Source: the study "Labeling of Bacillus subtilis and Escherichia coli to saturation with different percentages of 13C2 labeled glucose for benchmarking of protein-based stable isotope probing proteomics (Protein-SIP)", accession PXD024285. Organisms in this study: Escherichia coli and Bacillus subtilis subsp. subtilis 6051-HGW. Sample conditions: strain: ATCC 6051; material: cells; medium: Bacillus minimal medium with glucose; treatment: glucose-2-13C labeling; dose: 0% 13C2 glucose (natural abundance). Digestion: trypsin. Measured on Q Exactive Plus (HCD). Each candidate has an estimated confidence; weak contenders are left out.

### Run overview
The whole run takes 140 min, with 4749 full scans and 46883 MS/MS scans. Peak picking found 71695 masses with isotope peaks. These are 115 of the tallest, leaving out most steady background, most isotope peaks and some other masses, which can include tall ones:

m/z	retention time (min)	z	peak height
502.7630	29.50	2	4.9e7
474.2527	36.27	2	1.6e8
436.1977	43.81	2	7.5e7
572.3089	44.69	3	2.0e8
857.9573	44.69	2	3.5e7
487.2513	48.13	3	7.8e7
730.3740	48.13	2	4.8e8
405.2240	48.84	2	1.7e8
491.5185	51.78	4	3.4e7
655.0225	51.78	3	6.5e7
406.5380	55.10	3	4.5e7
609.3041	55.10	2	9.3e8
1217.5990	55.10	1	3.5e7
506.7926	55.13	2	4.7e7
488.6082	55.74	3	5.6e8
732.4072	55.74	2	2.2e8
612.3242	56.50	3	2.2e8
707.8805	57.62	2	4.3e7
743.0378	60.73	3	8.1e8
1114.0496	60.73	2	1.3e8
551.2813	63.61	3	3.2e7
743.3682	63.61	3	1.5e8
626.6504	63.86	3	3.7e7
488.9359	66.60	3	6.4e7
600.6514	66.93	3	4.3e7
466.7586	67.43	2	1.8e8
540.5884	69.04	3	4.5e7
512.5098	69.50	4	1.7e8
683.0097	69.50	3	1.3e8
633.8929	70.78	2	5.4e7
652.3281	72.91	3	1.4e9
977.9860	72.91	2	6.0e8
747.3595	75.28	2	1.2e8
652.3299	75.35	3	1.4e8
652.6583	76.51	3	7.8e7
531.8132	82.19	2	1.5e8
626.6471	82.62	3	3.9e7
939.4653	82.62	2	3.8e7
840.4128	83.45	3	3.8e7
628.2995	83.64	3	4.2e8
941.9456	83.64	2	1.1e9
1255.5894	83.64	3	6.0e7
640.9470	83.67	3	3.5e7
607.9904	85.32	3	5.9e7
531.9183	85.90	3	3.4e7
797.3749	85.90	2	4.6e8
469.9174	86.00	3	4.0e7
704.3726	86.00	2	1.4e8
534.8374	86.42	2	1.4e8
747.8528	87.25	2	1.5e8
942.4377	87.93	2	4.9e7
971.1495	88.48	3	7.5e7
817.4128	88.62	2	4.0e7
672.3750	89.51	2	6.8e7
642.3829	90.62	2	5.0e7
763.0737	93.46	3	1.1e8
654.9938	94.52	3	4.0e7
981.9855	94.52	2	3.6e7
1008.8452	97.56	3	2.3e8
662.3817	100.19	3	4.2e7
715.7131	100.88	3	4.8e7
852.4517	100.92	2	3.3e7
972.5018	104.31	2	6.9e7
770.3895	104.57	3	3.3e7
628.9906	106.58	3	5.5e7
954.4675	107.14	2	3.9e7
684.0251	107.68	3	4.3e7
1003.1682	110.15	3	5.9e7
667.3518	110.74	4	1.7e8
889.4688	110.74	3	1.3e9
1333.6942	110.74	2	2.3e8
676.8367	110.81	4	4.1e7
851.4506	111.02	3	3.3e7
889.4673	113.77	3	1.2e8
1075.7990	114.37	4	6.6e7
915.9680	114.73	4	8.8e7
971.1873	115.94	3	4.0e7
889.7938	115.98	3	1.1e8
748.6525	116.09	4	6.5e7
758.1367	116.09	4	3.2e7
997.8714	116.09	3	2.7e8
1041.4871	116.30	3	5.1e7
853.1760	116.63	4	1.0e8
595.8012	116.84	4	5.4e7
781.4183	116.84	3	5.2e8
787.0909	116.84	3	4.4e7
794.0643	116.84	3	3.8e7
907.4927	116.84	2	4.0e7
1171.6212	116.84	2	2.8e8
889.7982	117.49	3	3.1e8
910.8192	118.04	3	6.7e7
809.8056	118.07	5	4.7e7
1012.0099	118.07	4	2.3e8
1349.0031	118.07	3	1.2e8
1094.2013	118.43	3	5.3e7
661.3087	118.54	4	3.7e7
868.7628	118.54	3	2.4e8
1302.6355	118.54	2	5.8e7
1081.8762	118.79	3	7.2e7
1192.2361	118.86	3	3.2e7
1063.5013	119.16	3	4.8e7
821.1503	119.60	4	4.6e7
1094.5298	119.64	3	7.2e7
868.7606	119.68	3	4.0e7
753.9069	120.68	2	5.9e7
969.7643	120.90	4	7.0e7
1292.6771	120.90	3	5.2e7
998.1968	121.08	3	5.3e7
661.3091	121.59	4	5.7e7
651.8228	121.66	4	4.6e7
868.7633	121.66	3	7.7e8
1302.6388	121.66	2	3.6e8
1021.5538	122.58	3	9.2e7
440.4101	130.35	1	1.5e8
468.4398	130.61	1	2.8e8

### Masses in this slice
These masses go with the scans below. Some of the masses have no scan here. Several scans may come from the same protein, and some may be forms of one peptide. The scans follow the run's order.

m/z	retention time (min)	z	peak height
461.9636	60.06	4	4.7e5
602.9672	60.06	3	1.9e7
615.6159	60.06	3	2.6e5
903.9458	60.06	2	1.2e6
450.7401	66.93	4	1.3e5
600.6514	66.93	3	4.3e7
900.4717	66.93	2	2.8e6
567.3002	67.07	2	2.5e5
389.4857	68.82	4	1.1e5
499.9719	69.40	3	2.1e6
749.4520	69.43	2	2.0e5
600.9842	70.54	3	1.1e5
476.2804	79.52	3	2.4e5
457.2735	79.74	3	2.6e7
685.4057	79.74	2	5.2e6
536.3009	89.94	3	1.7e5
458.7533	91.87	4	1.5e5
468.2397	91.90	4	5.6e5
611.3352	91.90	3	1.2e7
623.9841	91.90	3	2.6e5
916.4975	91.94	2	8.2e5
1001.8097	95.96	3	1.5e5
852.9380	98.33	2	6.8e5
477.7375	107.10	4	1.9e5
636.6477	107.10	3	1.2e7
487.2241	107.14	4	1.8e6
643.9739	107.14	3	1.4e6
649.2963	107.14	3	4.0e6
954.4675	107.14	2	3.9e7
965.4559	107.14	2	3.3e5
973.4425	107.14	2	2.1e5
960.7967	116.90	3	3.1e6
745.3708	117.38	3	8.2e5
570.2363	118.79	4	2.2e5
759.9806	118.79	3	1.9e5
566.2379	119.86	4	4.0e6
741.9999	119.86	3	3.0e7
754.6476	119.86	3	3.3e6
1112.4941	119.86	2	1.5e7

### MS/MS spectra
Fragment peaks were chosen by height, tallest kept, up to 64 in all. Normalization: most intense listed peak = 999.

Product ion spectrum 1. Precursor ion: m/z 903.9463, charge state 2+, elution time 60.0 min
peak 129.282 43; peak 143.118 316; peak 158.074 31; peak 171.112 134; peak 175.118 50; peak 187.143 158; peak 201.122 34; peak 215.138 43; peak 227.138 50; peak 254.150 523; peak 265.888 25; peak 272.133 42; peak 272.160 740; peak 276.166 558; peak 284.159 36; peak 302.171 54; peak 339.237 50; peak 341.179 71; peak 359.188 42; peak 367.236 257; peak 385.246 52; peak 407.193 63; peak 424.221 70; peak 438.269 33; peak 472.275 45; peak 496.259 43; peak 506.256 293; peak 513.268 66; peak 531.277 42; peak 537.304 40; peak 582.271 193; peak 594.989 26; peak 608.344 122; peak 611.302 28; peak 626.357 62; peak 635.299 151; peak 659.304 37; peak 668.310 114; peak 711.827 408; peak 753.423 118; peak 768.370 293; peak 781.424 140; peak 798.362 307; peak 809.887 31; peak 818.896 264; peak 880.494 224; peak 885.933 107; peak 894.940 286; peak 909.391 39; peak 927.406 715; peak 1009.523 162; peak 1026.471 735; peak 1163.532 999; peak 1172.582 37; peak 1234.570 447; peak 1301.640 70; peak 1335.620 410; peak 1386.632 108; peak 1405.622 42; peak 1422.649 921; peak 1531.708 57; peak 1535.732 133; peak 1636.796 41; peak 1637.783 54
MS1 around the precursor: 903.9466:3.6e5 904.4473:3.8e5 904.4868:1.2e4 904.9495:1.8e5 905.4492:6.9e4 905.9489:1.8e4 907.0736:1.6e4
Candidate sequences:
#1 GITISTAHVEYETETR, 99%
Protein: Elongation factor Tu (tuf, P33166)
Identified fragments:
143.118: a2
171.112: b2
175.118: y1
187.143: int IT-CO
201.122: int IS
215.138: int IT
254.150: b3-H2O
272.160: b3
276.166: y2
284.159: int TIS-H2O
302.171: int TIS
367.236: b4-H2O
385.246: b4
472.275: b5
496.259: b10-H2O++
506.256: y4
582.271: y9++
626.357: b7-H2O
635.299: y5
659.304: y11-H2O++
668.310: y11++
711.827: y12++
753.423: a8
768.370: y13++
781.424: b8
798.362: y6
809.887: y14-H2O++
818.896: y14++
880.494: b9
894.940: precursor-H2O++
909.391: y7-H2O
927.406: y7
1009.523: b10
1026.471: y8
1163.532: y9
1172.582: b11
1234.570: y10
1301.640: b12
1335.620: y11
1405.622: y12-NH3
1422.649: y12
1531.708: b14
1535.732: y13
1636.796: y14

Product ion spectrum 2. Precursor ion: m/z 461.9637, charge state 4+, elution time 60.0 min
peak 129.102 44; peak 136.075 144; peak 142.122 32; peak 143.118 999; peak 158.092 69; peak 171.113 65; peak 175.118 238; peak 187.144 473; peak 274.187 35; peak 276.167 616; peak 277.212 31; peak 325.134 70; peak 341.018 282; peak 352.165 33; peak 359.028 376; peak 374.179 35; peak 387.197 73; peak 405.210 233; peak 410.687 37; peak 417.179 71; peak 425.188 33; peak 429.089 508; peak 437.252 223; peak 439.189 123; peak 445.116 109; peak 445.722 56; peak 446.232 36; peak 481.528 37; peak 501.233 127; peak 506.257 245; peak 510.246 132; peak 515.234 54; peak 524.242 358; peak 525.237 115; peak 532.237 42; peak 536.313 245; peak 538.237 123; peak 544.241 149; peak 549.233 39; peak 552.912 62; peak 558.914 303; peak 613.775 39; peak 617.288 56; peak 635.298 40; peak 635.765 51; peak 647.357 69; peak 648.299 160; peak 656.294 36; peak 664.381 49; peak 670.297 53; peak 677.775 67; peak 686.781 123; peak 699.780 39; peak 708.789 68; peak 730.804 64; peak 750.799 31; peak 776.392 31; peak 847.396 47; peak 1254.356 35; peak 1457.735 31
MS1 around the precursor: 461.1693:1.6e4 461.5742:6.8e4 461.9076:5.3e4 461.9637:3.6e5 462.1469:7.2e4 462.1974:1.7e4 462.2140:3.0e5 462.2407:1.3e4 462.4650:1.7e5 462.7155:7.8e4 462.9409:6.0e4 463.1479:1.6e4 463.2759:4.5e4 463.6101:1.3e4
Compared with scan 1, the neutral mass is about 37.95 Da heavier. Recurring here: that scan's b2, y1, y2, y4 and y5. Shifted by that mass, divided by the ion's charge: that scan's y12++ to 730.804.
Candidate sequences:
#1 GITISTAHVEYETETR with a calcium ion in place of two protons (+37.947 Da) (unlocalised), 90%
Protein: Elongation factor Tu (tuf, P33166)
Identified fragments:
136.075: Y immonium
143.118: a2
158.092: y1-NH3
171.113: b2
175.118: y1
276.167: y2
387.197: y3-H2O
405.210: y3
506.257: y4
515.234: b10-H2O++
524.242: b10++
525.237: y13+++
558.914: y14+++
617.288: y5-H2O
635.298: y5
670.297: b12++
730.804: y12++

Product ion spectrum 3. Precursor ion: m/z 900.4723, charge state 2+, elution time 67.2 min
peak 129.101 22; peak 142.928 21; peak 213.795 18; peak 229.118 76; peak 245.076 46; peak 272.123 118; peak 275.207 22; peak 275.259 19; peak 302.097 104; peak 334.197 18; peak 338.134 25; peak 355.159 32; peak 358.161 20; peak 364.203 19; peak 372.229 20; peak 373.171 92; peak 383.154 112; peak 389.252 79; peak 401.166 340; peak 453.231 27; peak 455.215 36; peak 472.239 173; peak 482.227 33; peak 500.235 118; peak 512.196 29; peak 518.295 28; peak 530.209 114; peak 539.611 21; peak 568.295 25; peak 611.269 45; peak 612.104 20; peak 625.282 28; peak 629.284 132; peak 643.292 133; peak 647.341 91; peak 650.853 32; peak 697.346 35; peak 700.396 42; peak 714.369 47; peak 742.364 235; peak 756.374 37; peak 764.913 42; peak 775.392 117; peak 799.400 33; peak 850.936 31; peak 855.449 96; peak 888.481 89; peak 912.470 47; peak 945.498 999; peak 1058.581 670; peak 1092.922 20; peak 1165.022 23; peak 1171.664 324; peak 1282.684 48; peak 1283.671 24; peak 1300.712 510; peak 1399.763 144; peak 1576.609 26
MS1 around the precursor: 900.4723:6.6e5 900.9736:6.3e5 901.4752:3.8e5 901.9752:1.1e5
Candidate sequences:
#1 VGDEVEIIGLQEENKK, 99%
Protein: Elongation factor Tu (tuf, P33166)
Identified fragments:
129.101: a2
229.118: int EV
245.076: int DE
272.123: b3
275.207: y2
302.097: int GDE
358.161: int EVE
372.229: y3-NH3
373.171: a4
383.154: b4-H2O
389.252: y3
401.166: b4
472.239: a5
482.227: b5-H2O
500.235: b5
518.295: y4
611.269: b6-H2O
629.284: b6
647.341: y5
650.853: y11++
700.396: y12++
714.369: a7
742.364: b7
764.913: y13++
775.392: y6
850.936: y15++
855.449: b8
888.481: y7
912.470: b9
945.498: y8
1058.581: y9
1171.664: y10
1282.684: y11-H2O
1283.671: y11-NH3
1300.712: y11
1399.763: y12

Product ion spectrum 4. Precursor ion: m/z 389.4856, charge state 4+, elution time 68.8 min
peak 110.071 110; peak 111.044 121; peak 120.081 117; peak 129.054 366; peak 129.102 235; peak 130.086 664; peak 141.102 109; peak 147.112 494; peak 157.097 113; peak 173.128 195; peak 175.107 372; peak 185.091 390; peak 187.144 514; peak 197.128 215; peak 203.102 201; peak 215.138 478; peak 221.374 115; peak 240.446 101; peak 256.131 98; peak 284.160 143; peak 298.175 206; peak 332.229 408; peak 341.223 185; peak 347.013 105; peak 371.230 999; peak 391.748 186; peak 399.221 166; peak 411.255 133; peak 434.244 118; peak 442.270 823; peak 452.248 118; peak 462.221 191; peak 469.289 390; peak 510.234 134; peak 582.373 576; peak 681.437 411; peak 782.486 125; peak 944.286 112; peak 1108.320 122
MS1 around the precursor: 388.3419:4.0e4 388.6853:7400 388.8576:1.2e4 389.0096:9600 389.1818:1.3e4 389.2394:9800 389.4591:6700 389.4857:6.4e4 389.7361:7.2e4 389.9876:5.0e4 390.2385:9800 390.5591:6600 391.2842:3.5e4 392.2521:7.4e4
Candidate sequences:
#1 TTLTAAITTVLHK[Carbamidomethyl]K, 70%
#2 TTLTAAITTVLH[Carbamidomethyl]KK, 5%
#3 something else, 25%
Localization is not certain.
Protein: Elongation factor Tu (tuf, P33166), if the peptide is right
Identified fragments (first sequence):
110.071: H immonium
129.102: y1-H2O
130.086: y1-NH3
147.112: y1
175.107: a2
185.091: b2-H2O
187.144: int TL-CO
197.128: int TL-H2O
203.102: b2
215.138: int TL
298.175: b3-H2O
332.229: y2
341.223: y5++
391.748: y6++
399.221: b4-H2O
442.270: y7++
469.289: y3
582.373: y4
681.437: y5
782.486: y6

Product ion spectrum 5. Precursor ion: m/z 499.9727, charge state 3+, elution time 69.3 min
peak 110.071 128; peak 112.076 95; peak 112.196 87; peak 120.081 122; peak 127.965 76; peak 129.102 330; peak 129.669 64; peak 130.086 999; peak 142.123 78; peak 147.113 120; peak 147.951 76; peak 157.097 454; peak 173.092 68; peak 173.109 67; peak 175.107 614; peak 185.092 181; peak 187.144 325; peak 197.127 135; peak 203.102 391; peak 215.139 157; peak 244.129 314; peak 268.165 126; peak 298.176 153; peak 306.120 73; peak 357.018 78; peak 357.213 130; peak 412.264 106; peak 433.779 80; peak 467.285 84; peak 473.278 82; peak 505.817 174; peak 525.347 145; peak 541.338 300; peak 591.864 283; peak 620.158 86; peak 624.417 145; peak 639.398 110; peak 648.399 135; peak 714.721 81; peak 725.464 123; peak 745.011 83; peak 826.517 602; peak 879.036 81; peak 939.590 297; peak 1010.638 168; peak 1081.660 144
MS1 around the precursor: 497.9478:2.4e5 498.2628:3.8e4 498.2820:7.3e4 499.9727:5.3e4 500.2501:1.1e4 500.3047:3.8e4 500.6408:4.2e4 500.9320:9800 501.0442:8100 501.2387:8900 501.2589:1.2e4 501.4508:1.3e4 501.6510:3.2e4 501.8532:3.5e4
Candidate sequences:
#1 TTLTAAITTVLHKK, 99%
Protein: Elongation factor Tu (tuf, P33166)
Identified fragments:
110.071: H immonium
129.102: y1-H2O
130.086: y1-NH3
147.113: y1
173.092: int TA
175.107: a2
185.092: b2-H2O
187.144: int TL-CO
197.127: int TL-H2O
203.102: b2
215.139: int TL
244.129: int TAA
298.176: b3-H2O
357.213: int LTAA
412.264: y3
505.817: y9++
525.347: y4
541.338: y10++
591.864: y11++
624.417: y5
639.398: y12-H2O++
648.399: y12++
725.464: y6
826.517: y7
939.590: y8
1010.638: y9
1081.660: y10

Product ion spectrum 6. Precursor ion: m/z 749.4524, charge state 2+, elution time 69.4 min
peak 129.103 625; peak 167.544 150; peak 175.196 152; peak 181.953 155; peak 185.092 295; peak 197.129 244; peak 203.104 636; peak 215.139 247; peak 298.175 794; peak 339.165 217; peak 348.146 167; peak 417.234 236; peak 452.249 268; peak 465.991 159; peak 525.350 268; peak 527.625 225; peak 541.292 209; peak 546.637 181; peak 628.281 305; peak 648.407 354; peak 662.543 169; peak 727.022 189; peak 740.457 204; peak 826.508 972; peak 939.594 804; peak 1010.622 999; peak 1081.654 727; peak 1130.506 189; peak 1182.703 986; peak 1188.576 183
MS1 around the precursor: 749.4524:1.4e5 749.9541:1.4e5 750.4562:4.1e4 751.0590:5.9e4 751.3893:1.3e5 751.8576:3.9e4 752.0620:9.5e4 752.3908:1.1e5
The same neutral mass as scan 5, at another charge and at about the same time. The peaks in common include scan 5's b2, y4, y7, y8, y9, y10 and y12++.
Candidate sequences:
#1 TTLTAAITTVLHKK, 99%
Protein: Elongation factor Tu (tuf, P33166)
Identified fragments:
129.103: y1-H2O
185.092: b2-H2O
197.129: int TL-H2O
203.104: b2
215.139: int TL
298.175: b3-H2O
417.234: b4
525.350: y4
541.292: b6-H2O
648.407: y12++
740.457: precursor-H2O++
826.508: y7
939.594: y8
1010.622: y9
1081.654: y10
1182.703: y11

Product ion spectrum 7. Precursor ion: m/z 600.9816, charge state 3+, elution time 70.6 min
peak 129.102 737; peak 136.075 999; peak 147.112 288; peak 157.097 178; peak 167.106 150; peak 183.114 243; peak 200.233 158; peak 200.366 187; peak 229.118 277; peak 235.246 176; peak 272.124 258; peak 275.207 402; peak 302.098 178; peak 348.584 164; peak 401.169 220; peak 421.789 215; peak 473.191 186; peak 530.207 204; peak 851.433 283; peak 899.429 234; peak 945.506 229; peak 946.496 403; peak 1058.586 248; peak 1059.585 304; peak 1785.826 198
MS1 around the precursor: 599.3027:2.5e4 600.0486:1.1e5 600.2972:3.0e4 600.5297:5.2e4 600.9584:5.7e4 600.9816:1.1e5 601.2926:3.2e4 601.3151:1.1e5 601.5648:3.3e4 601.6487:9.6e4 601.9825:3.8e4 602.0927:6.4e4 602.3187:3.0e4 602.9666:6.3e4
Against scan 3, the neutral mass is about 0.99 Da heavier. The peaks in common include scan 3's b3, b4 and y2. Shifted by that mass, divided by the ion's charge: that scan's y8 to 946.496, y9 to 1059.585, y15++ to 851.433.
Candidate sequences:
#1 VGDEVEIIGLQEEN[Deamidated]KK, 98%
Protein: Elongation factor Tu (tuf, P33166)
Identified fragments:
129.102: a2
147.112: y1
157.097: b2
229.118: int EV
272.124: b3
275.207: y2
302.098: int GDE
401.169: b4
473.191: int DEVE
851.433: y15++
946.496: y8
1059.585: y9

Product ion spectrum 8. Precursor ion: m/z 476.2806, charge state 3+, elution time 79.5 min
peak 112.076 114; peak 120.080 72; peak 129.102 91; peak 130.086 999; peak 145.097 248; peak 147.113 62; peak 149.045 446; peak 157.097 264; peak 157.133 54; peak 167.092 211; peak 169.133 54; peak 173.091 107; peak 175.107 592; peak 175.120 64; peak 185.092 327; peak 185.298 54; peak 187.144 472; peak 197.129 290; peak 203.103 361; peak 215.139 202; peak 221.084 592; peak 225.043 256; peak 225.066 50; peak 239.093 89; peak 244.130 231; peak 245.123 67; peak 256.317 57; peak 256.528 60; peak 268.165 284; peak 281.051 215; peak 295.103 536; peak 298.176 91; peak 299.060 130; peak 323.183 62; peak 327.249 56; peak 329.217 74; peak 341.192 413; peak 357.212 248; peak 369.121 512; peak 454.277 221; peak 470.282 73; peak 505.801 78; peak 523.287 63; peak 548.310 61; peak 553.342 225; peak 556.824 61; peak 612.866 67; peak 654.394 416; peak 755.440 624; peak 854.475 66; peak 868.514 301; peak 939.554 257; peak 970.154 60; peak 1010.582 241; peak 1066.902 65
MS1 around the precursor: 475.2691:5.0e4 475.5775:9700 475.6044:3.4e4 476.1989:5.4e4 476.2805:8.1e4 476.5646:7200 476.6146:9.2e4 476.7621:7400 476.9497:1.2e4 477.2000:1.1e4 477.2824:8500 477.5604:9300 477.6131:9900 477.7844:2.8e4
Relative to scan 6, this peptide measures about 71.07 Da lighter. Shared peaks include scan 6's b2. Shifted by that mass: that scan's y4 to 454.277 (y3 here), y7 to 755.440 (y6 here), y8 to 868.514 (y7 here), y9 to 939.554 (y8 here), y10 to 1010.582 (y9 here).
Candidate sequences:
#1 TTLTAAITTVLH[Carbamidomethyl]K, 90%
Protein: Elongation factor Tu (tuf, P33166)
Identified fragments:
129.102: y1-H2O
130.086: y1-NH3
145.097: int TA-CO
147.113: y1
173.091: int TA
175.107: a2
185.092: b2-H2O
187.144: int TL-CO
197.129: int TL-H2O
203.103: b2
215.139: int TL
244.130: int TAA
298.176: b3-H2O
323.183: y2-H2O
341.192: y2
357.212: int LTAA
454.277: y3
470.282: y8++
505.801: y9++
553.342: y4
612.866: y11++
654.394: y5
755.440: y6
868.514: y7
939.554: y8
1010.582: y9

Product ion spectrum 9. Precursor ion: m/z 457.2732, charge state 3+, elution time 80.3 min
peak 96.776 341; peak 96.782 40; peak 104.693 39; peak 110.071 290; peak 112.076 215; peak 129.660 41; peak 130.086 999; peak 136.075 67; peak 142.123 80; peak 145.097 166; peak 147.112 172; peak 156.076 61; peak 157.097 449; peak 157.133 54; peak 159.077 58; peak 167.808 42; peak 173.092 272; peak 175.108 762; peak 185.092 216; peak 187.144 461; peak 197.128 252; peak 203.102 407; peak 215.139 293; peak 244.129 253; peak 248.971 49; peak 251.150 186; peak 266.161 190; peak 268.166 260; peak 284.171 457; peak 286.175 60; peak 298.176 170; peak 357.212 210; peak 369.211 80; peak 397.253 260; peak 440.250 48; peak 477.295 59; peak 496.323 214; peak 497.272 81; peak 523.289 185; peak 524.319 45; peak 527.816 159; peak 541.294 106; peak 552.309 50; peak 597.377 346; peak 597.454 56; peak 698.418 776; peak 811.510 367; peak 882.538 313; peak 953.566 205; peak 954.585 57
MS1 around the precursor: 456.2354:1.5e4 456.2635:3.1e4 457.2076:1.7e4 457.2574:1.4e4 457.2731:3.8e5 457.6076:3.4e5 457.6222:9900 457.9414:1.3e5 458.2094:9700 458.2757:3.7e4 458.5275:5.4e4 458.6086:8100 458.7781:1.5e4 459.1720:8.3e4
Compared with scan 8, the neutral mass is about 57.02 Da lighter. The peaks in common include scan 8's b2 and y1. Shifted by that mass: that scan's y2 to 284.171, y3 to 397.253, y4 to 496.323, y5 to 597.377, y6 to 698.418.
Candidate sequences:
#1 TTLTAAITTVLHK, 99%
Protein: Elongation factor Tu (tuf, P33166)
Identified fragments:
110.071: H immonium
130.086: y1-NH3
145.097: int TA-CO
147.112: y1
173.092: int TA
175.108: a2
185.092: b2-H2O
187.144: int TL-CO
197.128: int TL-H2O
203.102: b2
215.139: int TL
244.129: int TAA
251.150: int LH
266.161: y2-H2O
268.166: int LTA-H2O
284.171: y2
286.175: int LTA
298.176: b3-H2O
357.212: int LTAA
397.253: y3
477.295: y9++
496.323: y4
527.816: y10++
541.294: b6-H2O
597.377: y5
698.418: y6
811.510: y7
882.538: y8
953.566: y9

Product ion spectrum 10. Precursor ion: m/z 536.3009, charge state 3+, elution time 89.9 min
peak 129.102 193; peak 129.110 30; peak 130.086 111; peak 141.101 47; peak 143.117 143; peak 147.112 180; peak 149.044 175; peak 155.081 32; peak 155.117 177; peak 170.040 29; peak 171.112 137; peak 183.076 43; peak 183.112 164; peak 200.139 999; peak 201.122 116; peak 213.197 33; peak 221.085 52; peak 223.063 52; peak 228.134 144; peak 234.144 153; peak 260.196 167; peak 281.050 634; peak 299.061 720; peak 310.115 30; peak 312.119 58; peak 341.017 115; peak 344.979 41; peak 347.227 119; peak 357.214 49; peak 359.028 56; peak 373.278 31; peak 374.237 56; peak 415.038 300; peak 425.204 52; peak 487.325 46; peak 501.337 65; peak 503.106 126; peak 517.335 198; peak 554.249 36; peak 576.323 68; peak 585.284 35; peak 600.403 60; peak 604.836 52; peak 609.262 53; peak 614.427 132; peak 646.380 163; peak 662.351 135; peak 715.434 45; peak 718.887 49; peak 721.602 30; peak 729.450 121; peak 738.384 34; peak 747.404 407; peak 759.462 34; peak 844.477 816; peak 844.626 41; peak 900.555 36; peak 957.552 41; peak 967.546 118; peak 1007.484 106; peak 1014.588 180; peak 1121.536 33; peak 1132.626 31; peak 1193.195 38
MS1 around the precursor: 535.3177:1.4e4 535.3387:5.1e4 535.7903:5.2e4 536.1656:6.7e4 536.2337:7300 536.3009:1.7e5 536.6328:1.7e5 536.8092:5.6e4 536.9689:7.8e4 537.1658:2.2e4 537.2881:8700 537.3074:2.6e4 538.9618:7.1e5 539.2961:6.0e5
Candidate sequences:
#1 LGLDGHGEIDILNLK, 90%
Protein: Uncharacterized protein YyaQ (yyaQ, P37507)
Identified fragments:
129.102: y1-H2O
130.086: y1-NH3
143.117: a2
147.112: y1
171.112: b2
260.196: y2
310.115: int DGH
357.214: y3-NH3
374.237: y3
487.325: y4
576.323: y10++
600.403: y5
604.836: y11++
662.351: y12++
715.434: y6
718.887: y13++
738.384: y14-H2O++
747.404: y14++
957.552: y8
1007.484: b10
1014.588: y9

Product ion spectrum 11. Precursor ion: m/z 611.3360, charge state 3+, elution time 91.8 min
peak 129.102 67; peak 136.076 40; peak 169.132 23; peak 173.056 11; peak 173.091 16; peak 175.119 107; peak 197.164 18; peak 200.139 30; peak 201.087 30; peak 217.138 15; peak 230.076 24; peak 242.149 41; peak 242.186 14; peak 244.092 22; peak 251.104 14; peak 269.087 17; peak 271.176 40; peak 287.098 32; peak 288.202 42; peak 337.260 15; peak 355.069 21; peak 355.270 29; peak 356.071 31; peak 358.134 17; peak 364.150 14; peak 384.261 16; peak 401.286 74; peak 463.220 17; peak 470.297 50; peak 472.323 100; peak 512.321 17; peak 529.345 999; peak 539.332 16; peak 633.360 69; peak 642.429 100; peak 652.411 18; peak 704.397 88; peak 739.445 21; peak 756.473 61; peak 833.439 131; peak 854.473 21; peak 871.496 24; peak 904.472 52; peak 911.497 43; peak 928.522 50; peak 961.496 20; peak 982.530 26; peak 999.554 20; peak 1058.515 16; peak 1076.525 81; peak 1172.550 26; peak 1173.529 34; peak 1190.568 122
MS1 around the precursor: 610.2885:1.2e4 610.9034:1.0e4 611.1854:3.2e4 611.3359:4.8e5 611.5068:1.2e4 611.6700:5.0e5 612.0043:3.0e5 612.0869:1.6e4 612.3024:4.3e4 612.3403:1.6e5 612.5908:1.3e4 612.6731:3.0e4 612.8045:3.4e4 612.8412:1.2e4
Candidate sequences:
#1 KLLDYAEAGDNIGALLR, 99%
Protein: Elongation factor Tu (tuf, P33166)
Identified fragments:
136.076: Y immonium
169.132: b3-H2O++
173.056: int GD
173.091: int AE-CO
175.119: y1
201.087: int AE
230.076: int DN
242.149: int IGA
242.186: b2
244.092: int AGD
271.176: y2-NH3
287.098: int GDN
288.202: y2
337.260: b3-H2O
355.270: b3
358.134: int AGDN
364.150: int YAE
384.261: y3-NH3
401.286: y3
463.220: int LDYA
470.297: b4
472.323: y4
512.321: y5-NH3
529.345: y5
633.360: b5
642.429: y6
704.397: b6
739.445: y7-NH3
756.473: y7
833.439: b7
854.473: y8-NH3
871.496: y8
904.472: b8
911.497: y9-NH3
928.522: y9
961.496: b9
982.530: y10-NH3
999.554: y10
1058.515: b10-H2O
1076.525: b10
1172.550: b11-H2O
1190.568: b11

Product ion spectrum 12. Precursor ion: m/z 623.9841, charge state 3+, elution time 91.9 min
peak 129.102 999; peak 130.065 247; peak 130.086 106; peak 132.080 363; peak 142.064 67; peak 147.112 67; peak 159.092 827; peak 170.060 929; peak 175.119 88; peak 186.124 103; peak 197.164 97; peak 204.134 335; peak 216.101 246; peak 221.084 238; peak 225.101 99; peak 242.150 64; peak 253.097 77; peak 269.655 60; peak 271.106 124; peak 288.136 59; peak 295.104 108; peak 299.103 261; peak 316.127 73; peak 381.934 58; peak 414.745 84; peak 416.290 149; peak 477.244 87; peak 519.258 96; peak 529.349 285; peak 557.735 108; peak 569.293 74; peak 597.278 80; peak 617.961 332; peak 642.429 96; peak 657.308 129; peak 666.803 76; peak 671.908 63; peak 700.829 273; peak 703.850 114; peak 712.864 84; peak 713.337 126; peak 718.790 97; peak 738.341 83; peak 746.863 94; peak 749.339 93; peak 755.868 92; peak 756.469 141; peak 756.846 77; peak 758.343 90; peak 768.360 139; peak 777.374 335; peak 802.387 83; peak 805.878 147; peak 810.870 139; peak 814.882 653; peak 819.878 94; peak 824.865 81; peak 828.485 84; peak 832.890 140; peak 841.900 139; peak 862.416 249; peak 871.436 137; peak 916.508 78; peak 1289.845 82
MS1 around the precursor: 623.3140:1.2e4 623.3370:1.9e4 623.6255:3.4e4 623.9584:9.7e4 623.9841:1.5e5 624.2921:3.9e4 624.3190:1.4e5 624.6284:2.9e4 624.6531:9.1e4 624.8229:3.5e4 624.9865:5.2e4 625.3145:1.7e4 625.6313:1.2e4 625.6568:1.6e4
Relative to scan 11, the neutral mass is about 37.94 Da heavier. The peaks in common include scan 11's y1, y5, y6 and y7.
Candidate sequences:
#1 KLLDYAEAGDNIGALLR with a calcium ion in place of two protons (+37.947 Da) (unlocalised), 90%
Protein: Elongation factor Tu (tuf, P33166)
Identified fragments:
175.119: y1
242.150: int IGA
519.258: y10++
529.349: y5
557.735: b10++
642.429: y6
700.829: y13++
749.339: y14-H2O++
756.469: y7
758.343: y14++
805.878: y15-H2O++
814.882: y15++
862.416: y16-H2O++
871.436: y16++

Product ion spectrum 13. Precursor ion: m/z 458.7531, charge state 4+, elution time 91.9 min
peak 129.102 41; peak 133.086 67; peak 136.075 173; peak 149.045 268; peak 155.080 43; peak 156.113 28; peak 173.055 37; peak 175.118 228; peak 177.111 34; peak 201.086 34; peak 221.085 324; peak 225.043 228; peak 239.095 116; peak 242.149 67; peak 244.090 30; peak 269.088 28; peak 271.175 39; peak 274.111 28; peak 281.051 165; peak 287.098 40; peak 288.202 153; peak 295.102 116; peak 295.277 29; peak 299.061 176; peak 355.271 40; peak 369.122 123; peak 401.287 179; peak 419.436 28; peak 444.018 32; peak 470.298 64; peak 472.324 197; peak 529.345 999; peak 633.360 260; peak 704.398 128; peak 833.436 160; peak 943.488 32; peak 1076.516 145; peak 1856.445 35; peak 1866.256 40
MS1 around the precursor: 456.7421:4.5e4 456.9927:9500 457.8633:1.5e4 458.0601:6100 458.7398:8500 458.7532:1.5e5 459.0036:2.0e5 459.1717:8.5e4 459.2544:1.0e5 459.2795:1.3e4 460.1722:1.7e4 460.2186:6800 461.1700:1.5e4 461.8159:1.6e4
Same neutral mass as scan 11, in a different charge state and at about the same time. Shared peaks include that scan's b6, b7, b10, y1, y2, y3, y4 and y5.
Candidate sequences:
#1 KLLDYAEAGDNIGALLR, 99%
Protein: Elongation factor Tu (tuf, P33166)
Identified fragments:
136.075: Y immonium
173.055: int GD
175.118: y1
201.086: int AE
242.149: int IGA
244.090: int AGD
271.175: y2-NH3
287.098: int GDN
288.202: y2
355.271: b3
401.287: y3
470.298: b4
472.324: y4
529.345: y5
633.360: b5
704.398: b6
833.436: b7
943.488: b9-H2O
1076.516: b10

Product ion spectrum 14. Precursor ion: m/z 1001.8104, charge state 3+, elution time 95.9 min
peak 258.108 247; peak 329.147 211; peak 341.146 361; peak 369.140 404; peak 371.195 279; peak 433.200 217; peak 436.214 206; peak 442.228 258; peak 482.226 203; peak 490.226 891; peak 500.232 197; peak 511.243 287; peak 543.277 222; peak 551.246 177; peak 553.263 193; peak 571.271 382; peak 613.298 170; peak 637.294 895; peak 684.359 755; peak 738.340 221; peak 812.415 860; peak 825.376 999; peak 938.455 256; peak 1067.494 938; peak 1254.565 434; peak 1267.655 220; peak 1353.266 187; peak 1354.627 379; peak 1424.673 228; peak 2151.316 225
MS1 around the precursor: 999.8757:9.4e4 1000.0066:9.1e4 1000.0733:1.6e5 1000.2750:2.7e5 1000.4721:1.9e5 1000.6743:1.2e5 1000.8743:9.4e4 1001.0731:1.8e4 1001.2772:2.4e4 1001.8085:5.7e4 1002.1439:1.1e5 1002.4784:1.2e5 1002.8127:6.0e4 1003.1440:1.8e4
Candidate sequences:
#1 EGAEIALQPENVAEQASAQEISTFGDGNK, 90%
Protein: Carbamoyl phosphate synthase arginine-specific small chain (carA, P36838)
Identified fragments:
258.108: b3
329.147: int AEQ
341.146: int PEN
369.140: b4-H2O
371.195: int QEI
433.200: y4
442.228: int AQEI
482.226: b5-H2O
490.226: y5
500.232: b5
543.277: a6
553.263: b6-H2O
571.271: b6
637.294: y6
684.359: b7
738.340: y7
812.415: b8
825.376: y8
938.455: y9
1067.494: y10
1424.673: y14

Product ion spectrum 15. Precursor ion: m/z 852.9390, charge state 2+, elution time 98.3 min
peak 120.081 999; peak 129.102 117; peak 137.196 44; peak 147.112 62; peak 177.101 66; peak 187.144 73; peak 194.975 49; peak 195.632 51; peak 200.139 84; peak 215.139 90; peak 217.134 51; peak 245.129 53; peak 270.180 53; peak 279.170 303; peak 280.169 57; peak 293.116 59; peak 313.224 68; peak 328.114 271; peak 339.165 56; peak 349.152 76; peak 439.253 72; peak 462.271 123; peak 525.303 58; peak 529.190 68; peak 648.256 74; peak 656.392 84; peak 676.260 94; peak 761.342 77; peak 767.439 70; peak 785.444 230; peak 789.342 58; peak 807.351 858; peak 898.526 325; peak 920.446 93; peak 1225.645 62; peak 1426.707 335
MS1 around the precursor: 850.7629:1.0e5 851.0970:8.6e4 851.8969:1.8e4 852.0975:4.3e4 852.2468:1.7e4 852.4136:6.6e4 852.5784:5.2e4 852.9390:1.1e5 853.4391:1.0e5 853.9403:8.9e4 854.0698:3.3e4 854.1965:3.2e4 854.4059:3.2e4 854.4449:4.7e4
Candidate sequences:
#1 AKIETIELPDDSGGFL, 90%
Protein: Uncharacterized protein (O52948)
Identified fragments:
120.081: F immonium
187.144: int TI-CO
200.139: b2
215.139: int TI
279.170: y2
313.224: b3
328.114: int PDD
349.152: int SGGF
525.303: b5-H2O
529.190: int PDDSGG
656.392: b6
767.439: b7-H2O
785.444: b7
789.342: y8-H2O
807.351: y8
898.526: b8
920.446: y9
1225.645: b11
1426.707: b14

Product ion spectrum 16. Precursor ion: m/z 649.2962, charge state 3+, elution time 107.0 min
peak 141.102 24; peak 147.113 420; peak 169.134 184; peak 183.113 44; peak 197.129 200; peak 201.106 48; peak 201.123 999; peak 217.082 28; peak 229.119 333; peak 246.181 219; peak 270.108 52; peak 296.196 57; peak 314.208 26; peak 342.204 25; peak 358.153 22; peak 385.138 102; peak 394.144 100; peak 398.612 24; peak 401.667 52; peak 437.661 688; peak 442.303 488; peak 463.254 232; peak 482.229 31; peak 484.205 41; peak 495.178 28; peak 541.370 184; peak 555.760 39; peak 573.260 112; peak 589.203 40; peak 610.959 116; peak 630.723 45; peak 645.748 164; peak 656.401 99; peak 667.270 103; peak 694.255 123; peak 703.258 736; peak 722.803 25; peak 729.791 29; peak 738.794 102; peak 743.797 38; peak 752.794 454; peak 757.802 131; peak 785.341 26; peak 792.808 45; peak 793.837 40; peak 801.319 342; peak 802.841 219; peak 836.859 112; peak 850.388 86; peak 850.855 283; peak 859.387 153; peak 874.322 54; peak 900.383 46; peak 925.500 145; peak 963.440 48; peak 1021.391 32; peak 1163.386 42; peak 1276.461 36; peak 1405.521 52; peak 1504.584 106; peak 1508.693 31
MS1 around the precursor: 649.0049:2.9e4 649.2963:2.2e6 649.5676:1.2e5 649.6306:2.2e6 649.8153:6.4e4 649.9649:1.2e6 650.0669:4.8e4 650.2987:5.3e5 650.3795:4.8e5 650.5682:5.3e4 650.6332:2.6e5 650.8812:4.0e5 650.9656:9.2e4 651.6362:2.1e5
Candidate sequences:
#1 DLLSEYDFPGDDVPVVK + a calcium ion in place of two protons (+37.947 Da) (site open), 90%
Protein: Elongation factor Tu (tuf, P33166)
Identified fragments:
147.113: y1
169.134: int VP-CO
197.129: int VP
201.123: a2
229.119: b2
246.181: y2
270.108: int PGD
296.196: int VPV
314.208: a3
342.204: b3
385.138: int PGDD
442.303: y4
463.254: y9++
484.205: int PGDDV
541.370: y5
573.260: y15+++
610.959: y16+++
656.401: y6
793.837: y14-H2O++
802.841: y14++
850.388: y15-H2O++
859.387: y15++
874.322: b7
925.500: y9
1021.391: b8
1405.521: b12
1504.584: b13

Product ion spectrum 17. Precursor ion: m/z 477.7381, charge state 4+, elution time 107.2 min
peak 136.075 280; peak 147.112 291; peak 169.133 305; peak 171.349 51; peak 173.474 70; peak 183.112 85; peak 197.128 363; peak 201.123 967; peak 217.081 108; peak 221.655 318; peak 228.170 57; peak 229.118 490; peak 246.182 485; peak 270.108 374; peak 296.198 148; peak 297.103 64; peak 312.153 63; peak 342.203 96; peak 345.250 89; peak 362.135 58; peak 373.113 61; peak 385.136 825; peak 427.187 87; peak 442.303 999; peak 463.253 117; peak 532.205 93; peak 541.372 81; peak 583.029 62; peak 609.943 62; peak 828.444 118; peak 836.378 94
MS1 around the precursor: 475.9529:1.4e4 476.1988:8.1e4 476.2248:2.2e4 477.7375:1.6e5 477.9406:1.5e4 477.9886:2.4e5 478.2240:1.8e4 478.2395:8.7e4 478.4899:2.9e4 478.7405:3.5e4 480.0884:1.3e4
Compared with scan 16, the neutral mass is about 37.94 Da lighter. Recurring here: scan 16's b2, b3, y1, y2, y4, y5 and y9++.
Candidate sequences:
#1 DLLSEYDFPGDDVPVVK, 99%
Protein: Elongation factor Tu (tuf, P33166)
Identified fragments:
136.075: Y immonium
147.112: y1
169.133: int VP-CO
197.128: int VP
201.123: a2
217.081: int SE
221.655: y4++
228.170: y2-H2O
229.118: b2
246.182: y2
270.108: int PGD
296.198: int VPV
342.203: b3
345.250: y3
385.136: int PGDD
442.303: y4
463.253: y9++
541.372: y5
828.444: y8

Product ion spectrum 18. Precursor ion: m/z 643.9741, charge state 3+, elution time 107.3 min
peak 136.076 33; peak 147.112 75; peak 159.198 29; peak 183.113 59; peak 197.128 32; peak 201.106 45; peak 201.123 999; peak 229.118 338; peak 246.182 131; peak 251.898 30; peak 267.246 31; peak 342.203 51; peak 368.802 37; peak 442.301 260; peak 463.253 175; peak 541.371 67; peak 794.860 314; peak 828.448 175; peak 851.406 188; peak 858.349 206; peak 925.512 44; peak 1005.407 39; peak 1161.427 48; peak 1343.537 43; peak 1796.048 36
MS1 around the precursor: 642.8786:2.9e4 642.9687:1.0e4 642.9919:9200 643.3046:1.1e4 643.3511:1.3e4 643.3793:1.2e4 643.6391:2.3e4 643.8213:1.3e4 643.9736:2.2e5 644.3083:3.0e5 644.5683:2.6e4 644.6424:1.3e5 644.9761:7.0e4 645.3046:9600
Compared with scan 17, the neutral mass is about 21.98 Da heavier. The peaks in common include that scan's b2, b3, y1, y2, y4, y5, y8 and y9++.
Candidate sequences:
#1 DLLSEYDFPGDDVPVVK plus a sodium ion in place of a proton (+21.982 Da), site not determined, 90%
Protein: Elongation factor Tu (tuf, P33166)
Identified fragments:
136.076: Y immonium
147.112: y1
197.128: int VP
201.123: a2
229.118: b2
246.182: y2
342.203: b3
442.301: y4
463.253: y9++
541.371: y5
794.860: y14++
828.448: y8
851.406: y15++
858.349: b7
1005.407: b8

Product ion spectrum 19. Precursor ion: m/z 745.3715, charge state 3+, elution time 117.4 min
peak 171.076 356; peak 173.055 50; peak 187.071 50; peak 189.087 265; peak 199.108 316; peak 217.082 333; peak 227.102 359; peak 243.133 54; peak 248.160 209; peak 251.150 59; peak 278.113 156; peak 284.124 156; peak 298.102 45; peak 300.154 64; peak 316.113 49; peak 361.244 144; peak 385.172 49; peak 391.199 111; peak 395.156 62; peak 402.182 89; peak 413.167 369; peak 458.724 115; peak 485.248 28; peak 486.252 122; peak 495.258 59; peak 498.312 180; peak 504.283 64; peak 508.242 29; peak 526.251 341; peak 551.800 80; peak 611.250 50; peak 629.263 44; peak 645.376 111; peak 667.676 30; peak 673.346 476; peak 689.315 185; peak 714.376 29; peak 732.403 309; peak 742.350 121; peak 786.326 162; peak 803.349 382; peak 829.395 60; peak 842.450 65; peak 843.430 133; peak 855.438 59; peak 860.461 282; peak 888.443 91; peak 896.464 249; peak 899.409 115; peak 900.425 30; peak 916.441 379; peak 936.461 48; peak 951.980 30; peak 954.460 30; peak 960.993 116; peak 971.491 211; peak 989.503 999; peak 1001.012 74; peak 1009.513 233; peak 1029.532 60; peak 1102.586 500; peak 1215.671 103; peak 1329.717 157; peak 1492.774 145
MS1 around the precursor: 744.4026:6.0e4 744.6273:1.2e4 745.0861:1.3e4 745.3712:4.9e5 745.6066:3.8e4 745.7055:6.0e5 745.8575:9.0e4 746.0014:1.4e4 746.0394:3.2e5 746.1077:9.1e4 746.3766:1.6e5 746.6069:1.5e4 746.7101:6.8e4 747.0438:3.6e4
Candidate sequences:
#1 TDPEGEIYNLIEQSFHLTK, 99%
Protein: Uncharacterized protein YyaQ (yyaQ, P37507)
Identified fragments:
187.071: int EG
189.087: a2
199.108: int PE-CO
217.082: b2
227.102: int PE
243.133: int EI
248.160: y2
251.150: int HL
278.113: int YN
284.124: int PEG
298.102: int EGE-H2O
300.154: int GEI
316.113: int EGE
361.244: y3
391.199: int IYN
413.167: int PEGE
485.248: int SFHL
486.252: y8-H2O++
495.258: y8++
504.283: int IYNL
526.251: int PEGEI
551.800: y9++
645.376: y5
673.346: y17+++
689.315: int PEGEIY
732.403: y6
842.450: y7-H2O
843.430: y7-NH3
860.461: y7
896.464: y15++
951.980: y16-H2O++
960.993: y16++
971.491: y8-H2O
989.503: y8
1001.012: y17-NH3++
1009.513: y17++
1102.586: y9
1215.671: y10
1329.717: y11
1492.774: y12

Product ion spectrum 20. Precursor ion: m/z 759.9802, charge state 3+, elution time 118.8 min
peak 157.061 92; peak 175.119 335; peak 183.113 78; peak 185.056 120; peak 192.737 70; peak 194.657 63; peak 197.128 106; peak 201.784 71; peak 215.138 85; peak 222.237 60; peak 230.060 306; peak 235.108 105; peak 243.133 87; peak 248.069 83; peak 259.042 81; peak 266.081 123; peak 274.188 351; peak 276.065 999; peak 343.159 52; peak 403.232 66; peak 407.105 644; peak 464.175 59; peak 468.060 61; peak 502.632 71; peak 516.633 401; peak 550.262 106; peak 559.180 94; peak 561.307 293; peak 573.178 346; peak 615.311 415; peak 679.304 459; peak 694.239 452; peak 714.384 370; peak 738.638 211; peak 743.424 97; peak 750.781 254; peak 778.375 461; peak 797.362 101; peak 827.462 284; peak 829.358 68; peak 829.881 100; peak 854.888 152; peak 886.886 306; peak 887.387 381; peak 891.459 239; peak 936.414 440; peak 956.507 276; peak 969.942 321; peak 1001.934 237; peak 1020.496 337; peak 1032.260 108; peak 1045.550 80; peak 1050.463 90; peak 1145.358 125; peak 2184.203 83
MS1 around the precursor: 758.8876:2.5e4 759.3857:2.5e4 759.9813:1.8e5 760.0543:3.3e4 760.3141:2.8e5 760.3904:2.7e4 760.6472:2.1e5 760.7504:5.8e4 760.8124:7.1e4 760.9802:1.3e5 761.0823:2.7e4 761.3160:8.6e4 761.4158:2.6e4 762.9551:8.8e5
Candidate sequences:
#1 C[Carbamidomethyl]DMVDDEELLELVEM[Oxidation]EVR plus a calcium ion in place of two protons (+37.947 Da), site not determined, 90%
Protein: Elongation factor Tu (tuf, P33166) (or a close relative)
Identified fragments:
175.119: y1
215.138: int EL-CO
243.133: int EL
248.069: a2
274.188: y2
276.065: b2
403.232: y3
407.105: b3
550.262: y4
615.311: y5-CH4SO
679.304: y5
778.375: y6
827.462: y7-CH4SO
829.358: y13++
854.888: y14-CH4SO++
886.886: y14++
887.387: y14++ iso1
891.459: y7
936.414: y15++
956.507: y8-CH4SO
969.942: y16-CH4SO++
1001.934: y16++
1020.496: y8
1032.260: b8

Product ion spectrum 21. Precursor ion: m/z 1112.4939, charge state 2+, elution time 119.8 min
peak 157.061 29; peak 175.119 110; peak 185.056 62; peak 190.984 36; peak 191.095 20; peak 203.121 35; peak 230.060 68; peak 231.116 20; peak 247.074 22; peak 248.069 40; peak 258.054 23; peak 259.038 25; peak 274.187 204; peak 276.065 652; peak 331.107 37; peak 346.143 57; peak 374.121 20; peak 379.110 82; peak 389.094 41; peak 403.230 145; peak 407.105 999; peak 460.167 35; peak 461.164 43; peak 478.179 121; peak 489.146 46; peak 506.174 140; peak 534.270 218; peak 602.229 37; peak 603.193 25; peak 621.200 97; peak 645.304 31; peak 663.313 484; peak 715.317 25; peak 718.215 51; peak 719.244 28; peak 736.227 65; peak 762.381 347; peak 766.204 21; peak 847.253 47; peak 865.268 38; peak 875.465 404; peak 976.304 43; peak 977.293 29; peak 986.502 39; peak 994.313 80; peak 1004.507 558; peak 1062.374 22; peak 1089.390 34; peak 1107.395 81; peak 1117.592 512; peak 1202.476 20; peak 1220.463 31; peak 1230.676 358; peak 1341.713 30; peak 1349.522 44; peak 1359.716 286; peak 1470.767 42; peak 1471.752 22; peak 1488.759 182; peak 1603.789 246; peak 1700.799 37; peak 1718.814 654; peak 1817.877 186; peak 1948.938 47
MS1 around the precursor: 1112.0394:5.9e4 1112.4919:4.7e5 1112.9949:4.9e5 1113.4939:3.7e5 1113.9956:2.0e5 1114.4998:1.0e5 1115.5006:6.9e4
Compared with scan 20, the neutral mass is about 53.95 Da lighter. The peaks in common include scan 20's b2, b3, y1, y2 and y3.
Candidate sequences:
#1 C[Carbamidomethyl]DMVDDEELLELVEMEVR, 99%
Protein: Elongation factor Tu (tuf, P33166) (or a close relative)
Identified fragments:
175.119: y1
203.121: int MV-CO
231.116: int MV
247.074: int DM
248.069: a2
258.054: b2-H2O
274.187: y2
276.065: b2
346.143: int DMV
374.121: int DEE
379.110: a3
389.094: b3-H2O
403.230: y3
407.105: b3
478.179: a4
489.146: int DDEE
506.174: b4
534.270: y4
603.193: b5-H2O
621.200: b5
645.304: y5-H2O
663.313: y5
718.215: b6-H2O
736.227: b6
762.381: y6
847.253: b7-H2O
865.268: b7
875.465: y7
976.304: b8-H2O
986.502: y8-H2O
994.313: b8
1004.507: y8
1089.390: b9-H2O
1107.395: b9
1117.592: y9
1202.476: b10-H2O
1230.676: y10
1341.713: y11-H2O
1349.522: b11
1359.716: y11
1488.759: y12
1603.789: y13
1700.799: y14-H2O
1718.814: y14
1817.877: y15
1948.938: y16

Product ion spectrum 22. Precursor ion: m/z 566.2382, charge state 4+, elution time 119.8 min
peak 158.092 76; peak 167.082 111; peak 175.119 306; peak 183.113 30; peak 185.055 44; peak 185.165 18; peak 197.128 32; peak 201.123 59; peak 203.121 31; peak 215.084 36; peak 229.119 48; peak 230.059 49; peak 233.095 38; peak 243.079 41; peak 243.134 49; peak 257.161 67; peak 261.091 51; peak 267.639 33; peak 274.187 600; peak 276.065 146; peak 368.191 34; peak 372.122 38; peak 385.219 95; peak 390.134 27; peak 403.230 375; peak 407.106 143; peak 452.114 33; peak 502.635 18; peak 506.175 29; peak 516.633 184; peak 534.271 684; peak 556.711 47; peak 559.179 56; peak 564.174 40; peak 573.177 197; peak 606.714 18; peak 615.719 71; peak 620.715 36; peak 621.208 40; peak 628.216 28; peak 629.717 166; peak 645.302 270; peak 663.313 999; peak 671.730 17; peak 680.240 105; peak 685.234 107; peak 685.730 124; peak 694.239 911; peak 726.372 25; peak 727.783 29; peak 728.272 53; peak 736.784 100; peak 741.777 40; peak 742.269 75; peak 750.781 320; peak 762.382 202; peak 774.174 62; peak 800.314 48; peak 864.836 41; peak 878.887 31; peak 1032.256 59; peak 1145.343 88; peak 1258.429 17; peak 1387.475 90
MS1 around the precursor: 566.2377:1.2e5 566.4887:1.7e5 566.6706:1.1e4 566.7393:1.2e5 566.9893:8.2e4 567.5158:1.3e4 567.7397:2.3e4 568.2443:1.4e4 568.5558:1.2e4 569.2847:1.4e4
Relative to scan 20, the neutral mass is about 16.00 Da lighter. Recurring here: that scan's b2, b3, b8, y1, y2 and y3. Moved by the same mass, divided by the ion's charge: scan 20's y4 to 534.271, y5 to 663.313, y6 to 762.382, y14++ to 878.887.
Candidate sequences:
#1 C[Carbamidomethyl]DMVDDEELLELVEMEVR plus a calcium ion in place of two protons (+37.947 Da), site not determined, 90%
Protein: Elongation factor Tu (tuf, P33166) (or a close relative)
Identified fragments:
158.092: y1-NH3
175.119: y1
201.123: int VE-CO
229.119: int VE
233.095: int EM-CO
243.079: int EM-H2O
243.134: int EL
257.161: y2-NH3
261.091: int EM
267.639: y4++
274.187: y2
276.065: b2
372.122: int EME-H2O
385.219: y3-H2O
390.134: int EME
403.230: y3
407.106: b3
506.175: b4
534.271: y4
645.302: y5-H2O
663.313: y5
762.382: y6
774.174: b6
878.887: y14++
1032.256: b8
1145.343: b9
1258.429: b10
1387.475: b11

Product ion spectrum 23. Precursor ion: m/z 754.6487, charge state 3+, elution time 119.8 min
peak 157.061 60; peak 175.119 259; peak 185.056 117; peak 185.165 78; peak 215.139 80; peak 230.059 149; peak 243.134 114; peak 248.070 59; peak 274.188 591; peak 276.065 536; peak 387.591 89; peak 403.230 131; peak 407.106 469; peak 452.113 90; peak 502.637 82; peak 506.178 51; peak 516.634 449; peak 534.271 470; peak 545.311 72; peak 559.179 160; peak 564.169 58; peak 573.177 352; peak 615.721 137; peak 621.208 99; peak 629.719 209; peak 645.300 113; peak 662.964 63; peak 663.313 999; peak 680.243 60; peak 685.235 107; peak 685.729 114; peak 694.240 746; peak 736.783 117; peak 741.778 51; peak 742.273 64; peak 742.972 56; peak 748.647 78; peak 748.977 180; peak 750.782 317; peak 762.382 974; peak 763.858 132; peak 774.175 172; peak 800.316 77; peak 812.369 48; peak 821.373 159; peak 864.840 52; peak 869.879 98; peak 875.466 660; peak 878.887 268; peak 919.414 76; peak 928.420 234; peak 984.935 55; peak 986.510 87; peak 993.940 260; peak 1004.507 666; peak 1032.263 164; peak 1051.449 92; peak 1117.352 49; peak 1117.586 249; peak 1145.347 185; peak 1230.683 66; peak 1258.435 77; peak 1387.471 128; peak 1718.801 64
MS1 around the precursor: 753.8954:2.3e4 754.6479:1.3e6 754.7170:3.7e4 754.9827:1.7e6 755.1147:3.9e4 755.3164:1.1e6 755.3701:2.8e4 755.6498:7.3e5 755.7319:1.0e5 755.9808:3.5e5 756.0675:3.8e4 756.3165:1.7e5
The same neutral mass as scan 22, in a different charge state and at about the same time. Shared peaks include scan 22's b11, y1, y2, y3, y4, y5, y6 and y14++.
Candidate sequences:
#1 C[Carbamidomethyl]DMVDDEELLELVEMEVR and a calcium ion in place of two protons (+37.947 Da), position not fixed by the fragments, 90%
Protein: Elongation factor Tu (tuf, P33166) (or a close relative)
Identified fragments:
175.119: y1
215.139: int EL-CO
243.134: int EL
248.070: a2
274.188: y2
276.065: b2
403.230: y3
407.106: b3
506.178: b4
534.271: y4
621.208: b5
645.300: y5-H2O
662.964: y16+++
663.313: y5
748.647: precursor-H2O+++
748.977: precursor-NH3+++
762.382: y6
774.175: b6
812.369: y13-H2O++
821.373: y13++
869.879: y14-H2O++
875.466: y7
878.887: y14++
919.414: y15-H2O++
928.420: y15++
984.935: y16-H2O++
993.940: y16++
1004.507: y8
1032.263: b8
1051.449: y17++
1117.352: a9
1117.586: y9
1145.347: b9
1230.683: y10
1258.435: b10
1387.471: b11

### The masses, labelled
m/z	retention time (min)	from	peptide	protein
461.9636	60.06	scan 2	GITISTAHVEYETETR and a calcium ion in place of two protons (+37.947 Da), position not fixed by the fragments	tuf
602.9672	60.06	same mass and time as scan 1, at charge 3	GITISTAHVEYETETR	tuf
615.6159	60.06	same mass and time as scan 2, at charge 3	GITISTAHVEYETETR with a calcium ion in place of two protons (+37.947 Da) (unlocalised)	tuf
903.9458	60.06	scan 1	GITISTAHVEYETETR	tuf
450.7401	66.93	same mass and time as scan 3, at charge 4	VGDEVEIIGLQEENKK	tuf
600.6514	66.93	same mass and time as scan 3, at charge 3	VGDEVEIIGLQEENKK	tuf
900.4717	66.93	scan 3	VGDEVEIIGLQEENKK	tuf
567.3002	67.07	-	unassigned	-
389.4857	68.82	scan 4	TTLTAAITTVLHK[Carbamidomethyl]K (uncertain)	tuf, if the peptide is right
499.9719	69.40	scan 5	TTLTAAITTVLHKK	tuf
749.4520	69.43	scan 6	TTLTAAITTVLHKK	tuf
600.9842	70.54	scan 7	VGDEVEIIGLQEEN[Deamidated]KK	tuf
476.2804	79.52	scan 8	TTLTAAITTVLH[Carbamidomethyl]K	tuf
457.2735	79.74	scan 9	TTLTAAITTVLHK	tuf
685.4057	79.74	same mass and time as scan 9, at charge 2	TTLTAAITTVLHK	tuf
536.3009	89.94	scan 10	LGLDGHGEIDILNLK	yyaQ
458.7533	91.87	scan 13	KLLDYAEAGDNIGALLR	tuf
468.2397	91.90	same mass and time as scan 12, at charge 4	KLLDYAEAGDNIGALLR + a calcium ion in place of two protons (+37.947 Da) (site open)	tuf
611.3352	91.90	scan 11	KLLDYAEAGDNIGALLR	tuf
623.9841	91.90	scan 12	KLLDYAEAGDNIGALLR with a calcium ion in place of two protons (+37.947 Da) (unlocalised)	tuf
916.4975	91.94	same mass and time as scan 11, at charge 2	KLLDYAEAGDNIGALLR	tuf
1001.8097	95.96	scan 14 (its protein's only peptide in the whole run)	EGAEIALQPENVAEQASAQEISTFGDGNK	carA (rests on one peptide)
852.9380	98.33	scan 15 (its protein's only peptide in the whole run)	AKIETIELPDDSGGFL	Uncharacterized protein (O52948) (rests on one peptide)
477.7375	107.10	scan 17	DLLSEYDFPGDDVPVVK	tuf
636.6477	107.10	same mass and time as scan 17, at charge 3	DLLSEYDFPGDDVPVVK	tuf
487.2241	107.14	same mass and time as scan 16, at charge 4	DLLSEYDFPGDDVPVVK + a calcium ion in place of two protons (+37.947 Da) (site open)	tuf
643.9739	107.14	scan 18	DLLSEYDFPGDDVPVVK and a sodium ion in place of a proton (+21.982 Da), position not fixed by the fragments	tuf
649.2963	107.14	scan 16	DLLSEYDFPGDDVPVVK + a calcium ion in place of two protons (+37.947 Da) (site open)	tuf
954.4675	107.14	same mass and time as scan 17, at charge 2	DLLSEYDFPGDDVPVVK	tuf
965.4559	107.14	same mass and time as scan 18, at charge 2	DLLSEYDFPGDDVPVVK and a sodium ion in place of a proton (+21.982 Da), position not fixed by the fragments	tuf
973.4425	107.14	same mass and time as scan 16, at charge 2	DLLSEYDFPGDDVPVVK with a calcium ion in place of two protons (+37.947 Da) (unlocalised)	tuf
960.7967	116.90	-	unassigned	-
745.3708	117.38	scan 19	TDPEGEIYNLIEQSFHLTK	yyaQ
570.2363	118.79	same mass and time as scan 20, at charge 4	C[Carbamidomethyl]DMVDDEELLELVEM[Oxidation]EVR plus a calcium ion in place of two protons (+37.947 Da), site not determined	tuf (or a close relative)
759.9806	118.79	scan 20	C[Carbamidomethyl]DMVDDEELLELVEM[Oxidation]EVR, carrying a calcium ion in place of two protons (+37.947 Da) at an undetermined site	tuf (or a close relative)
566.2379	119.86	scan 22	C[Carbamidomethyl]DMVDDEELLELVEMEVR and a calcium ion in place of two protons (+37.947 Da), position not fixed by the fragments	tuf (or a close relative)
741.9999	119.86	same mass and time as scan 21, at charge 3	C[Carbamidomethyl]DMVDDEELLELVEMEVR	tuf (or a close relative)
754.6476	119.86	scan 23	C[Carbamidomethyl]DMVDDEELLELVEMEVR, carrying a calcium ion in place of two protons (+37.947 Da) at an undetermined site	tuf (or a close relative)
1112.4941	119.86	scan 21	C[Carbamidomethyl]DMVDDEELLELVEMEVR	tuf (or a close relative)

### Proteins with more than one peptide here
- Scans 1, 2, 3, 5, 6, 7, 8, 9, 11, 12, 13, 16, 17, 18, 20, 21, 22 and 23: 7 peptides of Elongation factor Tu (tuf, P33166). These scans cover residues 26-39, 61-76, 139-173, 240-255 and 266-282 of its 396 residues. 1 of the peptides could also come from a close relative. Scan 4 may belong here too.
- Scans 10 and 19: 2 peptides of Uncharacterized protein YyaQ (yyaQ, P37507). These scans cover residues 52-66 and 100-118 of its 118 residues.